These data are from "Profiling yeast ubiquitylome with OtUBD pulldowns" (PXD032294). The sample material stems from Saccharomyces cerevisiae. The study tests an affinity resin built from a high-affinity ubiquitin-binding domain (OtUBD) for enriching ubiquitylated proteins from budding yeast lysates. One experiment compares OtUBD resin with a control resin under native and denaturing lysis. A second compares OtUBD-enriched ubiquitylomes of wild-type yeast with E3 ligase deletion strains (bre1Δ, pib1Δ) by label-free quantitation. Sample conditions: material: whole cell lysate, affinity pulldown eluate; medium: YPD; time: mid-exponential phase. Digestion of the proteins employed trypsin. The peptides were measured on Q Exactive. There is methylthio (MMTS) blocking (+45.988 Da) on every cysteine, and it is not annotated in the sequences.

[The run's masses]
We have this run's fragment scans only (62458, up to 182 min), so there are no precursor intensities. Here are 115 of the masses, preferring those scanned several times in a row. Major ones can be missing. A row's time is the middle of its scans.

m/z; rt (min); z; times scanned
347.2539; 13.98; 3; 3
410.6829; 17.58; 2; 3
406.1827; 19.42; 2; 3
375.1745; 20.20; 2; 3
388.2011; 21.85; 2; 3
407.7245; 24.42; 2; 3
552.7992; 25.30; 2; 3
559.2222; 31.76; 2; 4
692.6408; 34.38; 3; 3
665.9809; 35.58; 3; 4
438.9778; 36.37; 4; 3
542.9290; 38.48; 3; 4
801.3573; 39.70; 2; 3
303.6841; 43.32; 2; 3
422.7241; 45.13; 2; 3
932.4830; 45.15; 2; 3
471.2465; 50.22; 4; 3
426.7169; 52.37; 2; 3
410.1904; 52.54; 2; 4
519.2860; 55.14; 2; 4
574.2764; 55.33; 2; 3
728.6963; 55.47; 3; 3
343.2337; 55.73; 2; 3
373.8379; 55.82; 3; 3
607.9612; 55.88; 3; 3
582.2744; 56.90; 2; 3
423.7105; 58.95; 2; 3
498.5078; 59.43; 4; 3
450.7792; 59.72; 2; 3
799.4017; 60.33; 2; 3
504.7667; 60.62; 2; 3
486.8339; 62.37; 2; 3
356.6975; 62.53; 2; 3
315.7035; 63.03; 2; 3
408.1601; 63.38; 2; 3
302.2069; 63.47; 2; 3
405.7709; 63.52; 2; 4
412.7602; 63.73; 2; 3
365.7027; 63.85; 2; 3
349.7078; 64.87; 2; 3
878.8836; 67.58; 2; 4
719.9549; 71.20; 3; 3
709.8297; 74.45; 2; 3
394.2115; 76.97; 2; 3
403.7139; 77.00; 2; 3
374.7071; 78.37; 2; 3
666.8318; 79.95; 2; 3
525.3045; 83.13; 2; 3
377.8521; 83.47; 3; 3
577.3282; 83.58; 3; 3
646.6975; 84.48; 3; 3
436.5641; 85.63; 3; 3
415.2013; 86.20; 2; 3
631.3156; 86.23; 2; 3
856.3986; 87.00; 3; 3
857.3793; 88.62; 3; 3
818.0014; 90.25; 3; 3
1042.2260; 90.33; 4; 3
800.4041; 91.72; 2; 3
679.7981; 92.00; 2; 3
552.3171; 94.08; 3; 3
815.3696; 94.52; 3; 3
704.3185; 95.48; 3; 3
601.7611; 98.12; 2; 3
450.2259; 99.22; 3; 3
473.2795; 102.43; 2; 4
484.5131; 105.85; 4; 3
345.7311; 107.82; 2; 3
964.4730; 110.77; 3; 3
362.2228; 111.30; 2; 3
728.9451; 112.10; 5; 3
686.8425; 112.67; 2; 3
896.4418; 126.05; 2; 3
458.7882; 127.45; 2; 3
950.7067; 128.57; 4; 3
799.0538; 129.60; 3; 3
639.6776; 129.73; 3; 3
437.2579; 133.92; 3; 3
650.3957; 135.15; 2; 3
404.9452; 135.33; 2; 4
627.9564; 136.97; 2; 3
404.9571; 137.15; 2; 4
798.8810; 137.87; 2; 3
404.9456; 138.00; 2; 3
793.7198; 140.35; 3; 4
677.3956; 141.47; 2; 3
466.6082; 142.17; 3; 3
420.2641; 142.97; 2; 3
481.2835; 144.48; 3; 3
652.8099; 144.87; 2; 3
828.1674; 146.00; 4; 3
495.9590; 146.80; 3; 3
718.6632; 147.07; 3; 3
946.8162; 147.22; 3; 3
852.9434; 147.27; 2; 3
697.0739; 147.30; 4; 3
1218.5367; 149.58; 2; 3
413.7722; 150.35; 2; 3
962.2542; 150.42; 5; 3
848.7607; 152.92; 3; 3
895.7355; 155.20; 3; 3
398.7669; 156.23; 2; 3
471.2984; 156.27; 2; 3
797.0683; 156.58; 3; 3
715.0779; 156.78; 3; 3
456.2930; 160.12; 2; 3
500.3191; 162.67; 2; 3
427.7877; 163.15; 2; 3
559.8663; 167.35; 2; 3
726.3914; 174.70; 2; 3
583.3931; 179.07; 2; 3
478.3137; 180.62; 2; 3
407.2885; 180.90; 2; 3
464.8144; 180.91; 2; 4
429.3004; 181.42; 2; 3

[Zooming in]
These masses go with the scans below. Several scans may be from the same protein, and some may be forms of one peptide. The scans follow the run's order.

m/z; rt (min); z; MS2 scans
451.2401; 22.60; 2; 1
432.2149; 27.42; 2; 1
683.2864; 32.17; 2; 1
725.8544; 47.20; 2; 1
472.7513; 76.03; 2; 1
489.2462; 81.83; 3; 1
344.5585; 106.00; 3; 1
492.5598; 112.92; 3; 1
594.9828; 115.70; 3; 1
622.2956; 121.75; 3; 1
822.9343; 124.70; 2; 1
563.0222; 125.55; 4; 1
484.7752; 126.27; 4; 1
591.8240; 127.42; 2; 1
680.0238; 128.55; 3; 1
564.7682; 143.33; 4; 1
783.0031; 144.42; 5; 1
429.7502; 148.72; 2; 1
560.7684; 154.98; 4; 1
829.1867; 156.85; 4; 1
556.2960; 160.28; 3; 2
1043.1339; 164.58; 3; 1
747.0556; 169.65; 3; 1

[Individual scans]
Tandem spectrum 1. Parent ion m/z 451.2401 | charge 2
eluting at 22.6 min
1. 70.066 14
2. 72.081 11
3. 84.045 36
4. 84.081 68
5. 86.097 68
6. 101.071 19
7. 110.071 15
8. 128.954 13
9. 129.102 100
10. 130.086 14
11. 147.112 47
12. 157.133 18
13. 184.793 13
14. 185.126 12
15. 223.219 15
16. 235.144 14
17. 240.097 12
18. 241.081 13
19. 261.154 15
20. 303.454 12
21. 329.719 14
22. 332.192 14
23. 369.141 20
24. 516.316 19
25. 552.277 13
Best match: QEQALANK - confident
Source protein: Inorganic phosphate transporter PHO86 (PHO86, P46956)
Annotation: 147.112 y1, 261.154 y2, 332.192 y3, 516.316 y5, 129.102 y1-H2O, 130.086 y1-NH3, 240.097 b2-H2O, 241.081 b2-NH3, 369.141 b3-NH3, 552.277 b5-H2O, 101.071 a1, 84.045 immonium E-H2O, 84.081 immonium K-NH3, 86.097 immonium L/I

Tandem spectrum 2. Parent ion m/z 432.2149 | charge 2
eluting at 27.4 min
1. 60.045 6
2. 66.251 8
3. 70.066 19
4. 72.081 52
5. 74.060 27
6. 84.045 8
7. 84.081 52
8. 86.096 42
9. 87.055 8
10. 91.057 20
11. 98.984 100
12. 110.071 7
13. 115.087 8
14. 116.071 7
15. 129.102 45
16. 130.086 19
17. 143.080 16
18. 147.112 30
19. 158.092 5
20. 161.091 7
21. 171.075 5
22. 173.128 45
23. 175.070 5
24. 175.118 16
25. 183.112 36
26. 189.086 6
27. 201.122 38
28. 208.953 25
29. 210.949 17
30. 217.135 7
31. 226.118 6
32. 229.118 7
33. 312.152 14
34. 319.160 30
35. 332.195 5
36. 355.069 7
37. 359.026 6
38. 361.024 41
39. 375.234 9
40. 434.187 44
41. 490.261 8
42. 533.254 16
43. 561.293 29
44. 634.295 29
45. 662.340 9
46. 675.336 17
Best match: STNADSLR - probable
Source protein: Probable transcription factor HMS2 (HMS2, P47175)
Annotation: 175.118 y1, 375.234 y3, 490.261 y4, 561.293 y5, 675.336 y6, 189.086 b2, 158.092 y1-NH3, 171.075 b2-H2O, 60.045 a1, 161.091 a2, 74.060 immonium T, 86.096 immonium L/I, 87.055 immonium N

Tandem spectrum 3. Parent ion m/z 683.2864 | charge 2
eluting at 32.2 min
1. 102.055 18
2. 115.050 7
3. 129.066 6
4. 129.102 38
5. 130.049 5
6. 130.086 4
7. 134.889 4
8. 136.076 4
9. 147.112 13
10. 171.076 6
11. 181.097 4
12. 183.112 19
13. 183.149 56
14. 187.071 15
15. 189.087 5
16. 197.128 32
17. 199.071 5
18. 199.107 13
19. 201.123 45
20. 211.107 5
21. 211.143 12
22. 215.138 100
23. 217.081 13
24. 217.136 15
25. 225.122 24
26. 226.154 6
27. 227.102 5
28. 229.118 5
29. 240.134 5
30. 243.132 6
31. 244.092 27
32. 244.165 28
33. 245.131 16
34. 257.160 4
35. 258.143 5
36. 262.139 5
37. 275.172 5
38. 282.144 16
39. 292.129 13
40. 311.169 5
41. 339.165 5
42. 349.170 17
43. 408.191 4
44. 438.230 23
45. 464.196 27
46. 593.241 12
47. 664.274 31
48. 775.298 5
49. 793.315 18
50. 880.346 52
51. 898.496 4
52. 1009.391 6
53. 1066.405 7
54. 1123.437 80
Best match: EIGGESEAEDSDK - confident
Source protein: Vacuolar protein sorting-associated protein VTA1 (VTA1, Q06263)
Annotation: 147.112 y1, 262.139 y2, 349.170 y3, 464.196 y4, 593.241 y5, 664.274 y6, 793.315 y7, 880.346 y8, 1009.391 y9, 1066.405 y10, 1123.437 y11, 243.132 b2, 129.102 y1-H2O, 130.086 y1-NH3, 775.298 y7-H2O, 225.122 b2-H2O, 282.144 b3-H2O, 339.165 b4-H2O, 102.055 a1, 215.138 a2, 115.050 internal GG, 187.071 internal GE, 189.087 internal ES-CO, 199.071 internal ES-H2O, 217.081 internal ES, 244.092 internal GGE

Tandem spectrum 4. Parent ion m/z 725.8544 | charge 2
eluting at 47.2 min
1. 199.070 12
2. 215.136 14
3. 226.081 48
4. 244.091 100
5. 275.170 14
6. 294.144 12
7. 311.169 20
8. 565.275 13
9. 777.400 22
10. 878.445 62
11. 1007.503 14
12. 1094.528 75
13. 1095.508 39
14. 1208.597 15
Best match: ENISETSTNSLQK - confident
Source protein: Vacuolar protein sorting-associated protein VTA1 (VTA1, Q06263)
Annotation: 275.170 y2, 777.400 y7, 878.445 y8, 1007.503 y9, 1094.528 y10, 244.091 b2, 226.081 b2-H2O

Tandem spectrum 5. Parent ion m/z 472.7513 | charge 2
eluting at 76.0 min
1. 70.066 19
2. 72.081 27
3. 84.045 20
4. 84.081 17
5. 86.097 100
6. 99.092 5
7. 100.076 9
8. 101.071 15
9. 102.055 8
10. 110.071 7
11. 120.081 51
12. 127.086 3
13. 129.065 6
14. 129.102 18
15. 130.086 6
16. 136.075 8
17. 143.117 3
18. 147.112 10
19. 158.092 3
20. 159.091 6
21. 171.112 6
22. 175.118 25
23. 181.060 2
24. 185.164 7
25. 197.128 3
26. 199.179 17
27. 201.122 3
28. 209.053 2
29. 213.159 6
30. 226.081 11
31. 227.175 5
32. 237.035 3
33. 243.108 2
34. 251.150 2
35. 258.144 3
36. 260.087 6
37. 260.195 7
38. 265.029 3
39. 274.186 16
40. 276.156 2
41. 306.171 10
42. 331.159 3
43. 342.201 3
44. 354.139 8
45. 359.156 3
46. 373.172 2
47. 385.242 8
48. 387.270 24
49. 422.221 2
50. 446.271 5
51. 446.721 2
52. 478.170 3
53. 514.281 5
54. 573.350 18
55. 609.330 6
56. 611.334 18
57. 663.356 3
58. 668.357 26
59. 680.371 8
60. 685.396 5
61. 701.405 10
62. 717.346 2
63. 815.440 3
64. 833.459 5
Best match: ENQWLVR - confident
Source protein: N-terminal acetyltransferase A complex subunit NAT1 (NAT1, P12945)
Annotation: 175.118 y1, 274.186 y2, 387.270 y3, 573.350 y4, 701.405 y5, 815.440 y6, 158.092 y1-NH3, 226.081 b2-H2O, 354.139 b3-H2O, 102.055 a1, 72.081 immonium V, 84.045 immonium E-H2O, 86.097 immonium L/I, 101.071 immonium Q, 159.091 immonium W

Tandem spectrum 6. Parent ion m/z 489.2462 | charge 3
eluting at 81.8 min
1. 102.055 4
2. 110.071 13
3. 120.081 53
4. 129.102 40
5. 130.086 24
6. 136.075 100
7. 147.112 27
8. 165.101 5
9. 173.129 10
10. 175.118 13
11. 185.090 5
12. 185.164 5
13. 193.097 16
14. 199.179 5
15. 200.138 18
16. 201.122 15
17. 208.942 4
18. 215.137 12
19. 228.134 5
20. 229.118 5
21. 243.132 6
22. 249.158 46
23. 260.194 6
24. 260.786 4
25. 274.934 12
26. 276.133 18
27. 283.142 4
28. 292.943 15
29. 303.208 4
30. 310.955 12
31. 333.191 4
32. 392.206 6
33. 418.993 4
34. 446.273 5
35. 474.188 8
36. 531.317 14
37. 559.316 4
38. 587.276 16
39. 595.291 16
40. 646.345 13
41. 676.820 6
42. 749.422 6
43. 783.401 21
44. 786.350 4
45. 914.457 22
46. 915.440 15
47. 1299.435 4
Best match: LYFQMHDDRLK - confident
Source protein: N-terminal acetyltransferase A complex subunit NAT1 (NAT1, P12945)
Annotation: 147.112 y1, 260.194 y2, 531.317 y4, 646.345 y5, 783.401 y6, 392.206 y6²⁺, 914.457 y7, 595.291 y9²⁺, 676.820 y10²⁺, 129.102 y1-H2O, 130.086 y1-NH3, 200.138 y3-NH3²⁺, 249.158 a2, 276.133 internal FQ, 110.071 immonium H, 120.081 immonium F, 136.075 immonium Y

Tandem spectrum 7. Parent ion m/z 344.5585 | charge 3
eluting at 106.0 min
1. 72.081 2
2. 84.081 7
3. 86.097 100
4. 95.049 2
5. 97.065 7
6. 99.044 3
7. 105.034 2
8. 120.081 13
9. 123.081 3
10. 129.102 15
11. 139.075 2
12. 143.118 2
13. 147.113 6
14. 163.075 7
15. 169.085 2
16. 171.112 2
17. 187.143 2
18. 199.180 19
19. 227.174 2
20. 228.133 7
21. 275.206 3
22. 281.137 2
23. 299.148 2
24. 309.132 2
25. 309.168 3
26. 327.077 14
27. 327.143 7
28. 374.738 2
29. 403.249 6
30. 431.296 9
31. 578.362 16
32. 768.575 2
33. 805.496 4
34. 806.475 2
Best match: LLGGLFGVKK - confident
Source protein: Inorganic phosphate transporter PHO86 (PHO86, P46956)
Annotation: 147.113 y1, 275.206 y2, 431.296 y4, 578.362 y5, 374.738 y7²⁺, 805.496 y8, 403.249 y8²⁺, 227.174 b2, 129.102 y1-H2O, 199.180 a2, 143.118 internal LG-CO, 171.112 internal LG, 228.133 internal LGG, 72.081 immonium V, 84.081 immonium K-NH3, 86.097 immonium L/I, 120.081 immonium F

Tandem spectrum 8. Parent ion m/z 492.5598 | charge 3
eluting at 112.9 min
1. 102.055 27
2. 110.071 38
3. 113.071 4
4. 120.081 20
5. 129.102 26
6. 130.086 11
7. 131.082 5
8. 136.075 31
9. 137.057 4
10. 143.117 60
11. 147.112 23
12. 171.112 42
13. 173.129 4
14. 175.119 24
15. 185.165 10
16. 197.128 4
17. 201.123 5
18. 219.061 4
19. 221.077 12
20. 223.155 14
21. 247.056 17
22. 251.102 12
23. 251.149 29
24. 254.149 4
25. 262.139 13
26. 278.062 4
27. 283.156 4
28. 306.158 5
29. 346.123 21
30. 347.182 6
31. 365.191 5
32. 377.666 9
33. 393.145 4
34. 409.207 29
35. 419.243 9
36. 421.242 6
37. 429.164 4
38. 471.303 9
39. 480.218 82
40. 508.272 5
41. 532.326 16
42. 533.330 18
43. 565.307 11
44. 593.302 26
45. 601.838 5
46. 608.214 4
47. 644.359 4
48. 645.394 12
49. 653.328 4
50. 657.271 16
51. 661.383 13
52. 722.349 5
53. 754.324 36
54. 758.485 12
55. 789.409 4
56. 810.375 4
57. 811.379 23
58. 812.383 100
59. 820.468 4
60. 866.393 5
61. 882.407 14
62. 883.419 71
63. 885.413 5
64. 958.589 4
Best match: HLNDIEPCVFDK - confident
Source protein: N-terminal acetyltransferase A complex subunit NAT1 (NAT1, P12945)
Annotation: 147.112 y1, 262.139 y2, 409.207 y3, 508.272 y4, 657.271 y5, 754.324 y6, 377.666 y6²⁺, 251.149 b2, 365.191 b3, 480.218 b4, 593.302 b5, 722.349 b6, 129.102 y1-H2O, 130.086 y1-NH3, 347.182 b3-H2O, 223.155 a2, 565.307 a5, 346.123 internal PCV, 608.214 internal PCVFD, 102.055 immonium E, 110.071 immonium H, 120.081 immonium F

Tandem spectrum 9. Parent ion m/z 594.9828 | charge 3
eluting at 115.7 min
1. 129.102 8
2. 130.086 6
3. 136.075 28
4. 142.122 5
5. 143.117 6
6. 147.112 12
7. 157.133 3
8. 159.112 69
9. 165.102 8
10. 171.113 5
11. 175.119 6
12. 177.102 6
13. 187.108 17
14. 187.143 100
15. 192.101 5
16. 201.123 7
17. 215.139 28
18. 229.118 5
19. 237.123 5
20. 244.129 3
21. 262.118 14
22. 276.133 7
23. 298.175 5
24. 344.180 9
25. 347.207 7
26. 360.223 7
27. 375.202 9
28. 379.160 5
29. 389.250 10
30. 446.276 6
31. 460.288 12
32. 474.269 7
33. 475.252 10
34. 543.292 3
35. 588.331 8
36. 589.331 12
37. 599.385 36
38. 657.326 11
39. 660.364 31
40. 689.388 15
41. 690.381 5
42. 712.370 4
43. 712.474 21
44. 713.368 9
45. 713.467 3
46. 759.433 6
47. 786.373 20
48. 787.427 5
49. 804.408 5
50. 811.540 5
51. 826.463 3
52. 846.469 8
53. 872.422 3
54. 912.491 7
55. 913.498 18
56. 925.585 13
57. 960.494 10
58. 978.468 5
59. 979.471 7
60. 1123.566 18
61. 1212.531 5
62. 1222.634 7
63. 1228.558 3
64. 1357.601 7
Best match: SVGFGLVYNSVAEAK[GG]K - probable
Source protein: Small ribosomal subunit protein eS24A (RPS24A, P0CX31)
Annotation: 147.112 y1, 389.250 y2, 460.288 y3, 589.331 y4, 759.433 y6, 846.469 y7, 960.494 y8, 1222.634 y10, 187.108 b2, 244.129 b3, 660.364 b7, 1123.566 b11, 129.102 y1-H2O, 130.086 y1-NH3, 543.292 b6-H2O, 159.112 a2, 262.118 internal GFG, 375.202 internal GFGL, 136.075 immonium Y

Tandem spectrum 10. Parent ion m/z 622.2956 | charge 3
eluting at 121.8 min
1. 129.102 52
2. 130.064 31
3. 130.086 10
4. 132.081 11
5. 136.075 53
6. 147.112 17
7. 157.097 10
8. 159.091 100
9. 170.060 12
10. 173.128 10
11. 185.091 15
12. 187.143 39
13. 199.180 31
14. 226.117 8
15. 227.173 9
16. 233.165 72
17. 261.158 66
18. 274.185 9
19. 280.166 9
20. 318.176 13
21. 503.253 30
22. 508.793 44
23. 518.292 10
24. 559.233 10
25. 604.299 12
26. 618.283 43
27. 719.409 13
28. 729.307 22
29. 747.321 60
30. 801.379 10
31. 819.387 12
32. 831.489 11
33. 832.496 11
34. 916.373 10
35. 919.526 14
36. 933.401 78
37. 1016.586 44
Best match: IFIDDSQIWEDGQGNK - confident
Source protein: DNA-directed RNA polymerase I subunit RPA135 (RPA135, P22138)
Annotation: 147.112 y1, 318.176 y3, 503.253 y5, 618.283 y6, 747.321 y7, 933.401 y8, 261.158 b2, 604.299 b5, 819.387 b7, 129.102 y1-H2O, 130.086 y1-NH3, 729.307 y7-H2O, 916.373 y8-NH3, 801.379 b7-H2O, 233.165 a2, 159.091 immonium W

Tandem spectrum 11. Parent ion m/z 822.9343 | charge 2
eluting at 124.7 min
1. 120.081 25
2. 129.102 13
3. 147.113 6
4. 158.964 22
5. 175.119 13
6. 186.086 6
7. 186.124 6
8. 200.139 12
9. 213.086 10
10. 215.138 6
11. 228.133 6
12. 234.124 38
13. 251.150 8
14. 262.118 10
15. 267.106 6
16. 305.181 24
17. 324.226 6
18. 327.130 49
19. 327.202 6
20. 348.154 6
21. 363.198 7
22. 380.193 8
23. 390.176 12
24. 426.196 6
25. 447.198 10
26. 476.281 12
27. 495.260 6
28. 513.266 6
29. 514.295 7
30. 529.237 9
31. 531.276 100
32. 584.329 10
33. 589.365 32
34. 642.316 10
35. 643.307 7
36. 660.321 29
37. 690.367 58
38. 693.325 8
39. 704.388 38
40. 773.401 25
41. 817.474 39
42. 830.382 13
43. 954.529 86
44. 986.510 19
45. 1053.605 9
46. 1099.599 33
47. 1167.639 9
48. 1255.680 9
Best match: NFQGVINVIEPETGK - confident
Source protein: Uncharacterized protein YGL159W (YGL159W, P53110)
Annotation: 147.113 y1, 305.181 y3, 531.276 y5, 660.321 y6, 986.510 y9, 1099.599 y10, 1255.680 y12, 262.118 b2, 390.176 b3, 447.198 b4, 773.401 b7, 129.102 y1-H2O, 186.124 y2-H2O, 513.266 y5-H2O, 529.237 b5-NH3, 642.316 b6-NH3, 234.124 a2, 186.086 internal QG, 200.139 internal IN-CO, 228.133 internal IN, 327.202 internal VIN, 120.081 immonium F

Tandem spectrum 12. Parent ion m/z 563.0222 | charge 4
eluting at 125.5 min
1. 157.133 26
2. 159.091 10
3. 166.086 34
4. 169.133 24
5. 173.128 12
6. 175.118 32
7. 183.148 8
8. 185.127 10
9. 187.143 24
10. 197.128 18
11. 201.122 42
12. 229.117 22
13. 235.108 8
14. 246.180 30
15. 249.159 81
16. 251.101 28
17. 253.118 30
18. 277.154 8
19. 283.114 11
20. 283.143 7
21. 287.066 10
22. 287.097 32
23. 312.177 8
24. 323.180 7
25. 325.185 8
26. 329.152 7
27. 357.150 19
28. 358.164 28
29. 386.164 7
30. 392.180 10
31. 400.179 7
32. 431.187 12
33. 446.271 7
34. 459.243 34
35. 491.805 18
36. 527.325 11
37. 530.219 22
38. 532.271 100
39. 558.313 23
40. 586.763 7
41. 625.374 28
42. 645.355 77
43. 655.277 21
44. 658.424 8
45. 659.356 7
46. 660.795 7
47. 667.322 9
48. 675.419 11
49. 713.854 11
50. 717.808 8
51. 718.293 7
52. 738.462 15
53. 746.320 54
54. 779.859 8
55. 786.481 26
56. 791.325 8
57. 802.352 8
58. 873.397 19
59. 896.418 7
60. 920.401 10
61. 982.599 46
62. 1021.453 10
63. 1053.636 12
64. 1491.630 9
Best match: ALCHTSDREIFDGIIGNDVK - probable
Source protein: DNA-directed RNA polymerase I subunit RPA135 (RPA135, P22138)
Annotation: 246.180 y2, 532.271 y5, 645.355 y6, 323.180 y6²⁺, 185.127 b2, 530.219 b9²⁺, 586.763 b10²⁺, 717.808 b12²⁺, 1491.630 b13, 746.320 b13²⁺, 157.133 a2, 287.097 internal GND, 386.164 internal GNDV, 400.179 internal IGND

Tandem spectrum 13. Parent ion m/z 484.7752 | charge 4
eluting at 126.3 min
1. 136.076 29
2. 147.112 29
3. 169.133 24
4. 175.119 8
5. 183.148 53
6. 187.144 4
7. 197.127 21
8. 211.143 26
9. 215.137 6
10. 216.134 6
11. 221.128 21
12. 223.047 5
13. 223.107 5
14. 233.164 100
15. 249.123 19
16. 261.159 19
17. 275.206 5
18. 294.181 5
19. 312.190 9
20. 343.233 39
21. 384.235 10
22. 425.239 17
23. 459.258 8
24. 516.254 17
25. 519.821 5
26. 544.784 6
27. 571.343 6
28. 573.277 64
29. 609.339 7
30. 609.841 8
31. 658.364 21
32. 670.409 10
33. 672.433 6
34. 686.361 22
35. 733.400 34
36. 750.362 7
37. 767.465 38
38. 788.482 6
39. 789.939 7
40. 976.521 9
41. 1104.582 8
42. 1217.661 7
Best match: FIPLTFLQDKEELSKK - confident
Source protein: N-terminal acetyltransferase A complex subunit NAT1 (NAT1, P12945)
Annotation: 147.112 y1, 275.206 y2, 733.400 y6, 976.521 y8, 1104.582 y9, 1217.661 y10, 609.339 y10²⁺, 789.939 y13²⁺, 261.159 b2, 233.164 a2, 294.181 internal PLT-H2O, 312.190 internal PLT, 459.258 internal PLTF, 609.841 y10²⁺ M+1
Probable second peptide in the scan: RFPDGIPVLDPVK (3+), giving 343.233 y3, 516.254 b4, 571.343 y5, 573.277 b5, 670.409 y6, 686.361 b6, 767.465 y7

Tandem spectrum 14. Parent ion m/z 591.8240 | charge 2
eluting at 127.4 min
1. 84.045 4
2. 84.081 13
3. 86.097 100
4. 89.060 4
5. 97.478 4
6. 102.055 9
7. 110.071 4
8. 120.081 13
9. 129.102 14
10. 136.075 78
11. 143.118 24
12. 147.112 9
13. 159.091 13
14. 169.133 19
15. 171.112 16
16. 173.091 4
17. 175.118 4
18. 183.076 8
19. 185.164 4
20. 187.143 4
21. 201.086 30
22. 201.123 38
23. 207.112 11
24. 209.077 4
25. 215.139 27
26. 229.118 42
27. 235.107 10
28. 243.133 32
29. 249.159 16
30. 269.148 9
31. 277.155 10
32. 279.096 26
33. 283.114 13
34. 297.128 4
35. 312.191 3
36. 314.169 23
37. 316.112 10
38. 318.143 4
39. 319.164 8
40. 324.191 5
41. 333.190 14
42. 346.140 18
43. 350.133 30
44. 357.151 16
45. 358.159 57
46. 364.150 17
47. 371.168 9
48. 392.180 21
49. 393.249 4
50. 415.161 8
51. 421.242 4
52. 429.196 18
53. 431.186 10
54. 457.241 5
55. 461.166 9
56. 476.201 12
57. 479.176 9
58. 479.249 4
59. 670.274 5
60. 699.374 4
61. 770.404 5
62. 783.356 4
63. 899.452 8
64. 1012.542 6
Best match: AVIEAIEYFK - confident
Source protein: SPS-sensor serine protease component SSY5 (SSY5, P47002)
Annotation: 147.112 y1, 457.241 y3, 699.374 y5, 770.404 y6, 899.452 y7, 1012.542 y8, 171.112 b2, 129.102 y1-H2O, 277.155 y2-NH3, 143.118 a2, 314.169 internal IEA, 84.045 immonium E-H2O, 84.081 immonium K-NH3, 86.097 immonium L/I, 102.055 immonium E, 120.081 immonium F, 136.075 immonium Y

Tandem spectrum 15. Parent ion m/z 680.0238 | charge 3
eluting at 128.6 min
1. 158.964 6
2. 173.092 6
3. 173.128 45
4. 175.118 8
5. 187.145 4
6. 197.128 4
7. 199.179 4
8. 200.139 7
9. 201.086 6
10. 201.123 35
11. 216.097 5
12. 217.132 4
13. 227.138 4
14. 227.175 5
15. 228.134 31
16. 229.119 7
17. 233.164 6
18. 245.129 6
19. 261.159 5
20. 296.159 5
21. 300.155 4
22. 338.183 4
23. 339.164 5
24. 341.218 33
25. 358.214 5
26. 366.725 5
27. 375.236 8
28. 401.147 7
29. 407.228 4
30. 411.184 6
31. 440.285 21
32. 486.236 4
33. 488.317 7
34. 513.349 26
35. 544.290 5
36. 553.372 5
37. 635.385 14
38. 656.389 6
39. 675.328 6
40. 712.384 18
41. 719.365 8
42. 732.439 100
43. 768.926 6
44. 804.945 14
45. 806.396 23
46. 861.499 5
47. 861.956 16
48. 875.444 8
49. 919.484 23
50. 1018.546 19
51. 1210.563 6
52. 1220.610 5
Best match: SILFHNYSSQQPFILSR with an M+1 precursor - confident
Source protein: Vacuolar protein sorting-associated protein 33 (VPS33, P20795)
Annotation: 175.118 y1, 375.236 y3, 488.317 y4, 635.385 y5, 732.439 y6, 366.725 y6²⁺, 201.123 b2, 712.384 b6, 875.444 b7, 245.129 y2-NH3, 358.214 y3-NH3, 173.128 a2, 199.179 internal IL-CO, 216.097 internal SQ, 227.175 internal IL, 233.164 internal LF-CO, 261.159 internal LF

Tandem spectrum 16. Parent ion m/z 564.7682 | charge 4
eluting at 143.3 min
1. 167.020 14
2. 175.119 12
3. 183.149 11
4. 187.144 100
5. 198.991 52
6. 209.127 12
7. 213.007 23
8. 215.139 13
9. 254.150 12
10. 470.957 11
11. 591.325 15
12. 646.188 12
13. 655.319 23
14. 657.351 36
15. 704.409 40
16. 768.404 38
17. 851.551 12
Best match: KIEGASASPICCHVLGIYM[Oxidation]R - possible
Source protein: N-terminal acetyltransferase A complex subunit NAT1 (NAT1, P12945), if the peptide is right
Annotation: 175.119 y1, 655.319 y5, 768.404 y6, 657.351 b7, 591.325 y5-CH4SO, 704.409 y6-CH4SO

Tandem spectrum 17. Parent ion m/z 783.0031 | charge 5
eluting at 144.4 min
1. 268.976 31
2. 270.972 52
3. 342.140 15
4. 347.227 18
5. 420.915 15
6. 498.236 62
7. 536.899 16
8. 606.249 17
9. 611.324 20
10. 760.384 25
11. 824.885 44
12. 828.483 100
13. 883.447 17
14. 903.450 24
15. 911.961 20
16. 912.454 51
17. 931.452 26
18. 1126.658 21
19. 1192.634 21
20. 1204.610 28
Best match: IKTYHSSEPAYIEEVNLIGDESNKFQELQTVSIK with an M+1 precursor - possible
Source protein: DNA-directed RNA polymerase I subunit RPA135 (RPA135, P22138), if the peptide is right
Annotation: 347.227 y3, 1192.634 y10, 883.447 y15²⁺, 911.961 y16²⁺, 760.384 b13²⁺, 824.885 b14²⁺, 931.452 b16²⁺, 903.450 y16-NH3²⁺

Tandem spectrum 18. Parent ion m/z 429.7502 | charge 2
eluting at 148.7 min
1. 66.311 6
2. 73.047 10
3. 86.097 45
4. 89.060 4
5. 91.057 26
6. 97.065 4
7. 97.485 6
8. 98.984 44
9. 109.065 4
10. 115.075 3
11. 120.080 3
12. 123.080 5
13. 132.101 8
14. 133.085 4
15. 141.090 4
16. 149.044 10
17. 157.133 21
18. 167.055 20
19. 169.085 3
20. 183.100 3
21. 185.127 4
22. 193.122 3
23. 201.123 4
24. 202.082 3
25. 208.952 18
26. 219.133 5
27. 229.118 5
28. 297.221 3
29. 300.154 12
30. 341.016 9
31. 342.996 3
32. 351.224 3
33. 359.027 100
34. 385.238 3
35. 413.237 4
Best match: ALDLLNSI - confident
Source protein: Vacuolar protein sorting-associated protein VTA1 (VTA1, Q06263)
Annotation: 132.101 y1, 219.133 y2, 185.127 b2, 300.154 b3, 413.237 b4, 201.123 y2-H2O, 157.133 a2, 86.097 immonium L/I

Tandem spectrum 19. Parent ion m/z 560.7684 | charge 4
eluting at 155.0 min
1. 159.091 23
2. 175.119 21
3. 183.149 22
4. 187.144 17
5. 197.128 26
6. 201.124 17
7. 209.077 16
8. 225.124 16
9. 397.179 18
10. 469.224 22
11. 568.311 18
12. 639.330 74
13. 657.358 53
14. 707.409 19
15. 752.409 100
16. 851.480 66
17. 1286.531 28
Best match: KIEGASASPICCHVLGIYMR - probable
Source protein: N-terminal acetyltransferase A complex subunit NAT1 (NAT1, P12945)
Annotation: 175.119 y1, 469.224 y3, 639.330 y5, 752.409 y6, 851.480 y7, 1286.531 y10, 657.358 b7, 568.311 b6-H2O

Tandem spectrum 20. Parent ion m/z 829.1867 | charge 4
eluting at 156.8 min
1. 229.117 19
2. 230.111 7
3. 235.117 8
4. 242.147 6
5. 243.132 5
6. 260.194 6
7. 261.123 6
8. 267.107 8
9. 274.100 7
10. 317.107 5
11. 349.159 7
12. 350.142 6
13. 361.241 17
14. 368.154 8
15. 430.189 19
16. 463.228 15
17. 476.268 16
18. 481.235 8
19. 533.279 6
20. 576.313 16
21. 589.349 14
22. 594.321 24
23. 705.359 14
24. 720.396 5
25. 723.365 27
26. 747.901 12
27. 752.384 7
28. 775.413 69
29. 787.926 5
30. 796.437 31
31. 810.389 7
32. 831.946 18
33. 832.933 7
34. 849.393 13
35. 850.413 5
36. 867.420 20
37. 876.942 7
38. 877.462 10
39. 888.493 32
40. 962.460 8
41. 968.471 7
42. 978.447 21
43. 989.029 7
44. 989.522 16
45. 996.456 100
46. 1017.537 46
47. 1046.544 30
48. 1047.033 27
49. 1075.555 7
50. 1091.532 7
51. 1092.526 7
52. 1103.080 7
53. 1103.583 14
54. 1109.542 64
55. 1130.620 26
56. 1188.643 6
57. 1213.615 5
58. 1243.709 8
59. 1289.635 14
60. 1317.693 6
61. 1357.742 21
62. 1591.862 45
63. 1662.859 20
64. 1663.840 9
Best match: EHTLLESGELIDSNIAPHNLIEIGELDTLK - confident
Source protein: Uncharacterized protein YGL159W (YGL159W, P53110)
Annotation: 260.194 y2, 361.241 y3, 476.268 y4, 589.349 y5, 775.413 y7, 888.493 y8, 1017.537 y9, 1130.620 y10, 1243.709 y11, 1357.742 y12, 747.901 y13²⁺, 1591.862 y14, 796.437 y14²⁺, 831.946 y15²⁺, 989.029 y18²⁺, 1046.544 y19²⁺, 1103.080 y20²⁺, 267.107 b2, 368.154 b3, 481.235 b4, 594.321 b5, 723.365 b6, 810.389 b7, 867.420 b8, 996.456 b9, 1109.542 b10, 1092.526 b20²⁺, 1213.615 b22²⁺, 787.926 y14-NH3²⁺, 350.142 b3-H2O, 463.228 b4-H2O, 576.313 b5-H2O, 705.359 b6-H2O, 849.393 b8-H2O, 978.447 b9-H2O, 1091.532 b10-H2O, 1289.635 b24-H2O²⁺, 229.117 internal ID, 235.117 internal PH, 243.132 internal LE, 274.100 internal ESG, 317.107 internal DSN, 349.159 internal PHN, 430.189 internal IDSN, 1103.583 y20²⁺ M+1

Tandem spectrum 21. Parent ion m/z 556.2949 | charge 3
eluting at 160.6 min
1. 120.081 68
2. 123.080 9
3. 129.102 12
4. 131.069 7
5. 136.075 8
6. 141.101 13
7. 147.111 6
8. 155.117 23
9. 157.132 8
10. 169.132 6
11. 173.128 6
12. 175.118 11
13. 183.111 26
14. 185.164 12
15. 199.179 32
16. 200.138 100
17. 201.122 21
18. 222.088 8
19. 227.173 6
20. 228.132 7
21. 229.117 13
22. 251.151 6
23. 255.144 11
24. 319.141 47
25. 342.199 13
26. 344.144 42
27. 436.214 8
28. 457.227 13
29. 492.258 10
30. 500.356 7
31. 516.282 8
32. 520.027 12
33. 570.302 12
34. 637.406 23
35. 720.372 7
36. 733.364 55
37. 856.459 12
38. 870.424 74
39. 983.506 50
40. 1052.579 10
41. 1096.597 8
Best match: NIDDIILHYTFFR - probable
Source protein: Cytochrome c oxidase assembly protein COX11, mitochondrial (COX11, P19516)
Annotation: 175.118 y1, 570.302 y4, 733.364 y5, 870.424 y6, 983.506 y7, 492.258 y7²⁺, 1096.597 y8, 720.372 y11²⁺, 228.132 b2, 200.138 a2, 199.179 internal II-CO, 201.122 internal ID-CO, 227.173 internal II, 229.117 internal ID, 251.151 internal LH, 342.199 internal DII, 344.144 internal IDD, 457.227 internal IDDI, 120.081 immonium F, 136.075 immonium Y

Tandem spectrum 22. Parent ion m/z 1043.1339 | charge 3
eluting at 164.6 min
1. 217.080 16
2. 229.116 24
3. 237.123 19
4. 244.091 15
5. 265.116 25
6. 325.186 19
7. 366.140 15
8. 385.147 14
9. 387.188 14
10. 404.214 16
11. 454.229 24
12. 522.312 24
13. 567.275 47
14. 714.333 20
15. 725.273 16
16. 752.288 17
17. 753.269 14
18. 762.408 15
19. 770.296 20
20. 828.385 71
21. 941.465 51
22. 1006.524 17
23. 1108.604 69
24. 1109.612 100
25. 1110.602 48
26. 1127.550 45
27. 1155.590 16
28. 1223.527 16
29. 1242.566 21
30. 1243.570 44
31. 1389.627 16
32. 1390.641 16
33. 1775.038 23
Best match: EYSENFPLNEISNNSFDWLNFYQEK - probable
Source protein: N-terminal acetyltransferase A complex subunit NAT1 (NAT1, P12945)
Annotation: 404.214 y3, 567.275 y4, 714.333 y5, 828.385 y6, 941.465 y7, 1127.550 y8, 1242.566 y9, 1389.627 y10, 770.296 b6, 1223.527 b10, 387.188 y3-NH3, 752.288 b6-H2O, 753.269 b6-NH3, 265.116 a2, 217.080 internal SE, 244.091 internal EN, 325.186 internal PLN, 454.229 internal PLNE, 1390.641 y10 M+1

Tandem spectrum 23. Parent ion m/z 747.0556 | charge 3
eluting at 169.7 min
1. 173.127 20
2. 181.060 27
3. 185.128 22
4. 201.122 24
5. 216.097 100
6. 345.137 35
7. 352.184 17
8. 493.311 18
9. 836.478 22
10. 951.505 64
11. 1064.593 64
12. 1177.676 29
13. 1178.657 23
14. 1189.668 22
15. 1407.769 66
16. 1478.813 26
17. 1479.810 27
Best match: SQEMTALATELLDTIEAFKK - probable
Source protein: Vacuolar protein sorting-associated protein VTA1 (VTA1, Q06263)
Annotation: 493.311 y4, 836.478 y7, 951.505 y8, 1064.593 y9, 1177.676 y10, 1407.769 y12, 1478.813 y13, 216.097 b2, 345.137 b3, 185.128 internal AL, 1479.810 y13 M+1

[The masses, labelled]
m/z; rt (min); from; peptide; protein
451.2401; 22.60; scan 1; QEQALANK; PHO86
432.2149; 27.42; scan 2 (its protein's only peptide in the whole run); STNADSLR; HMS2 (rests on one peptide)
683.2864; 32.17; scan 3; EIGGESEAEDSDK; VTA1
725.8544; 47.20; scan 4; ENISETSTNSLQK; VTA1
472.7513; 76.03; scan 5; ENQWLVR; NAT1
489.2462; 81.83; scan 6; LYFQMHDDRLK; NAT1
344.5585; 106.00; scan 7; LLGGLFGVKK; PHO86
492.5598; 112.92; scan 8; HLNDIEPCVFDK; NAT1
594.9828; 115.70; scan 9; SVGFGLVYNSVAEAK[GG]K; RPS24A
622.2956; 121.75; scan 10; IFIDDSQIWEDGQGNK; RPA135
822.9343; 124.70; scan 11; NFQGVINVIEPETGK; YGL159W
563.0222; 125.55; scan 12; ALCHTSDREIFDGIIGNDVK; RPA135
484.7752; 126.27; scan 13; FIPLTFLQDKEELSKK; NAT1
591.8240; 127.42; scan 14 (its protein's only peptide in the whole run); AVIEAIEYFK; SSY5 (rests on one peptide)
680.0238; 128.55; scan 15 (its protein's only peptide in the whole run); SILFHNYSSQQPFILSR with an M+1 precursor; VPS33 (rests on one peptide)
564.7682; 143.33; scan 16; KIEGASASPICCHVLGIYM[Oxidation]R (uncertain); NAT1, if the peptide is right
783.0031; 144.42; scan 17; IKTYHSSEPAYIEEVNLIGDESNKFQELQTVSIK with an M+1 precursor (uncertain); RPA135, if the peptide is right
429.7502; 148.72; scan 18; ALDLLNSI; VTA1
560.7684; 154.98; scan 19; KIEGASASPICCHVLGIYMR; NAT1
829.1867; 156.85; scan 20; EHTLLESGELIDSNIAPHNLIEIGELDTLK; YGL159W
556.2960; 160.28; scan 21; NIDDIILHYTFFR; COX11
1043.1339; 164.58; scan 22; EYSENFPLNEISNNSFDWLNFYQEK; NAT1
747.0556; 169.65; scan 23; SQEMTALATELLDTIEAFKK; VTA1

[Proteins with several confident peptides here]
- Scans 1 and 7: 2 peptides of Inorganic phosphate transporter PHO86 (PHO86, P46956). These scans cover residues 63-70 and 287-296 of its 311 residues.
- Scans 3, 4, 18 and 23: 4 peptides of Vacuolar protein sorting-associated protein VTA1 (VTA1, Q06263). These scans cover residues 42-74, 137-149 and 323-330 of its 330 residues.
- Scans 5, 6, 8, 13, 19 and 22: 6 peptides of N-terminal acetyltransferase A complex subunit NAT1 (NAT1, P12945). These scans cover residues 83-102, 229-240, 313-328, 542-548, 614-624 and 780-804 of its 854 residues. Scan 16 may belong here too.
- Scans 10 and 12: 2 peptides of DNA-directed RNA polymerase I subunit RPA135 (RPA135, P22138). These scans cover residues 279-298 and 1151-1166 of its 1203 residues. Scan 17 may belong here too.
- Scans 11 and 20: 2 peptides of Uncharacterized protein YGL159W (YGL159W, P53110). These scans cover residues 86-100 and 295-324 of its 370 residues.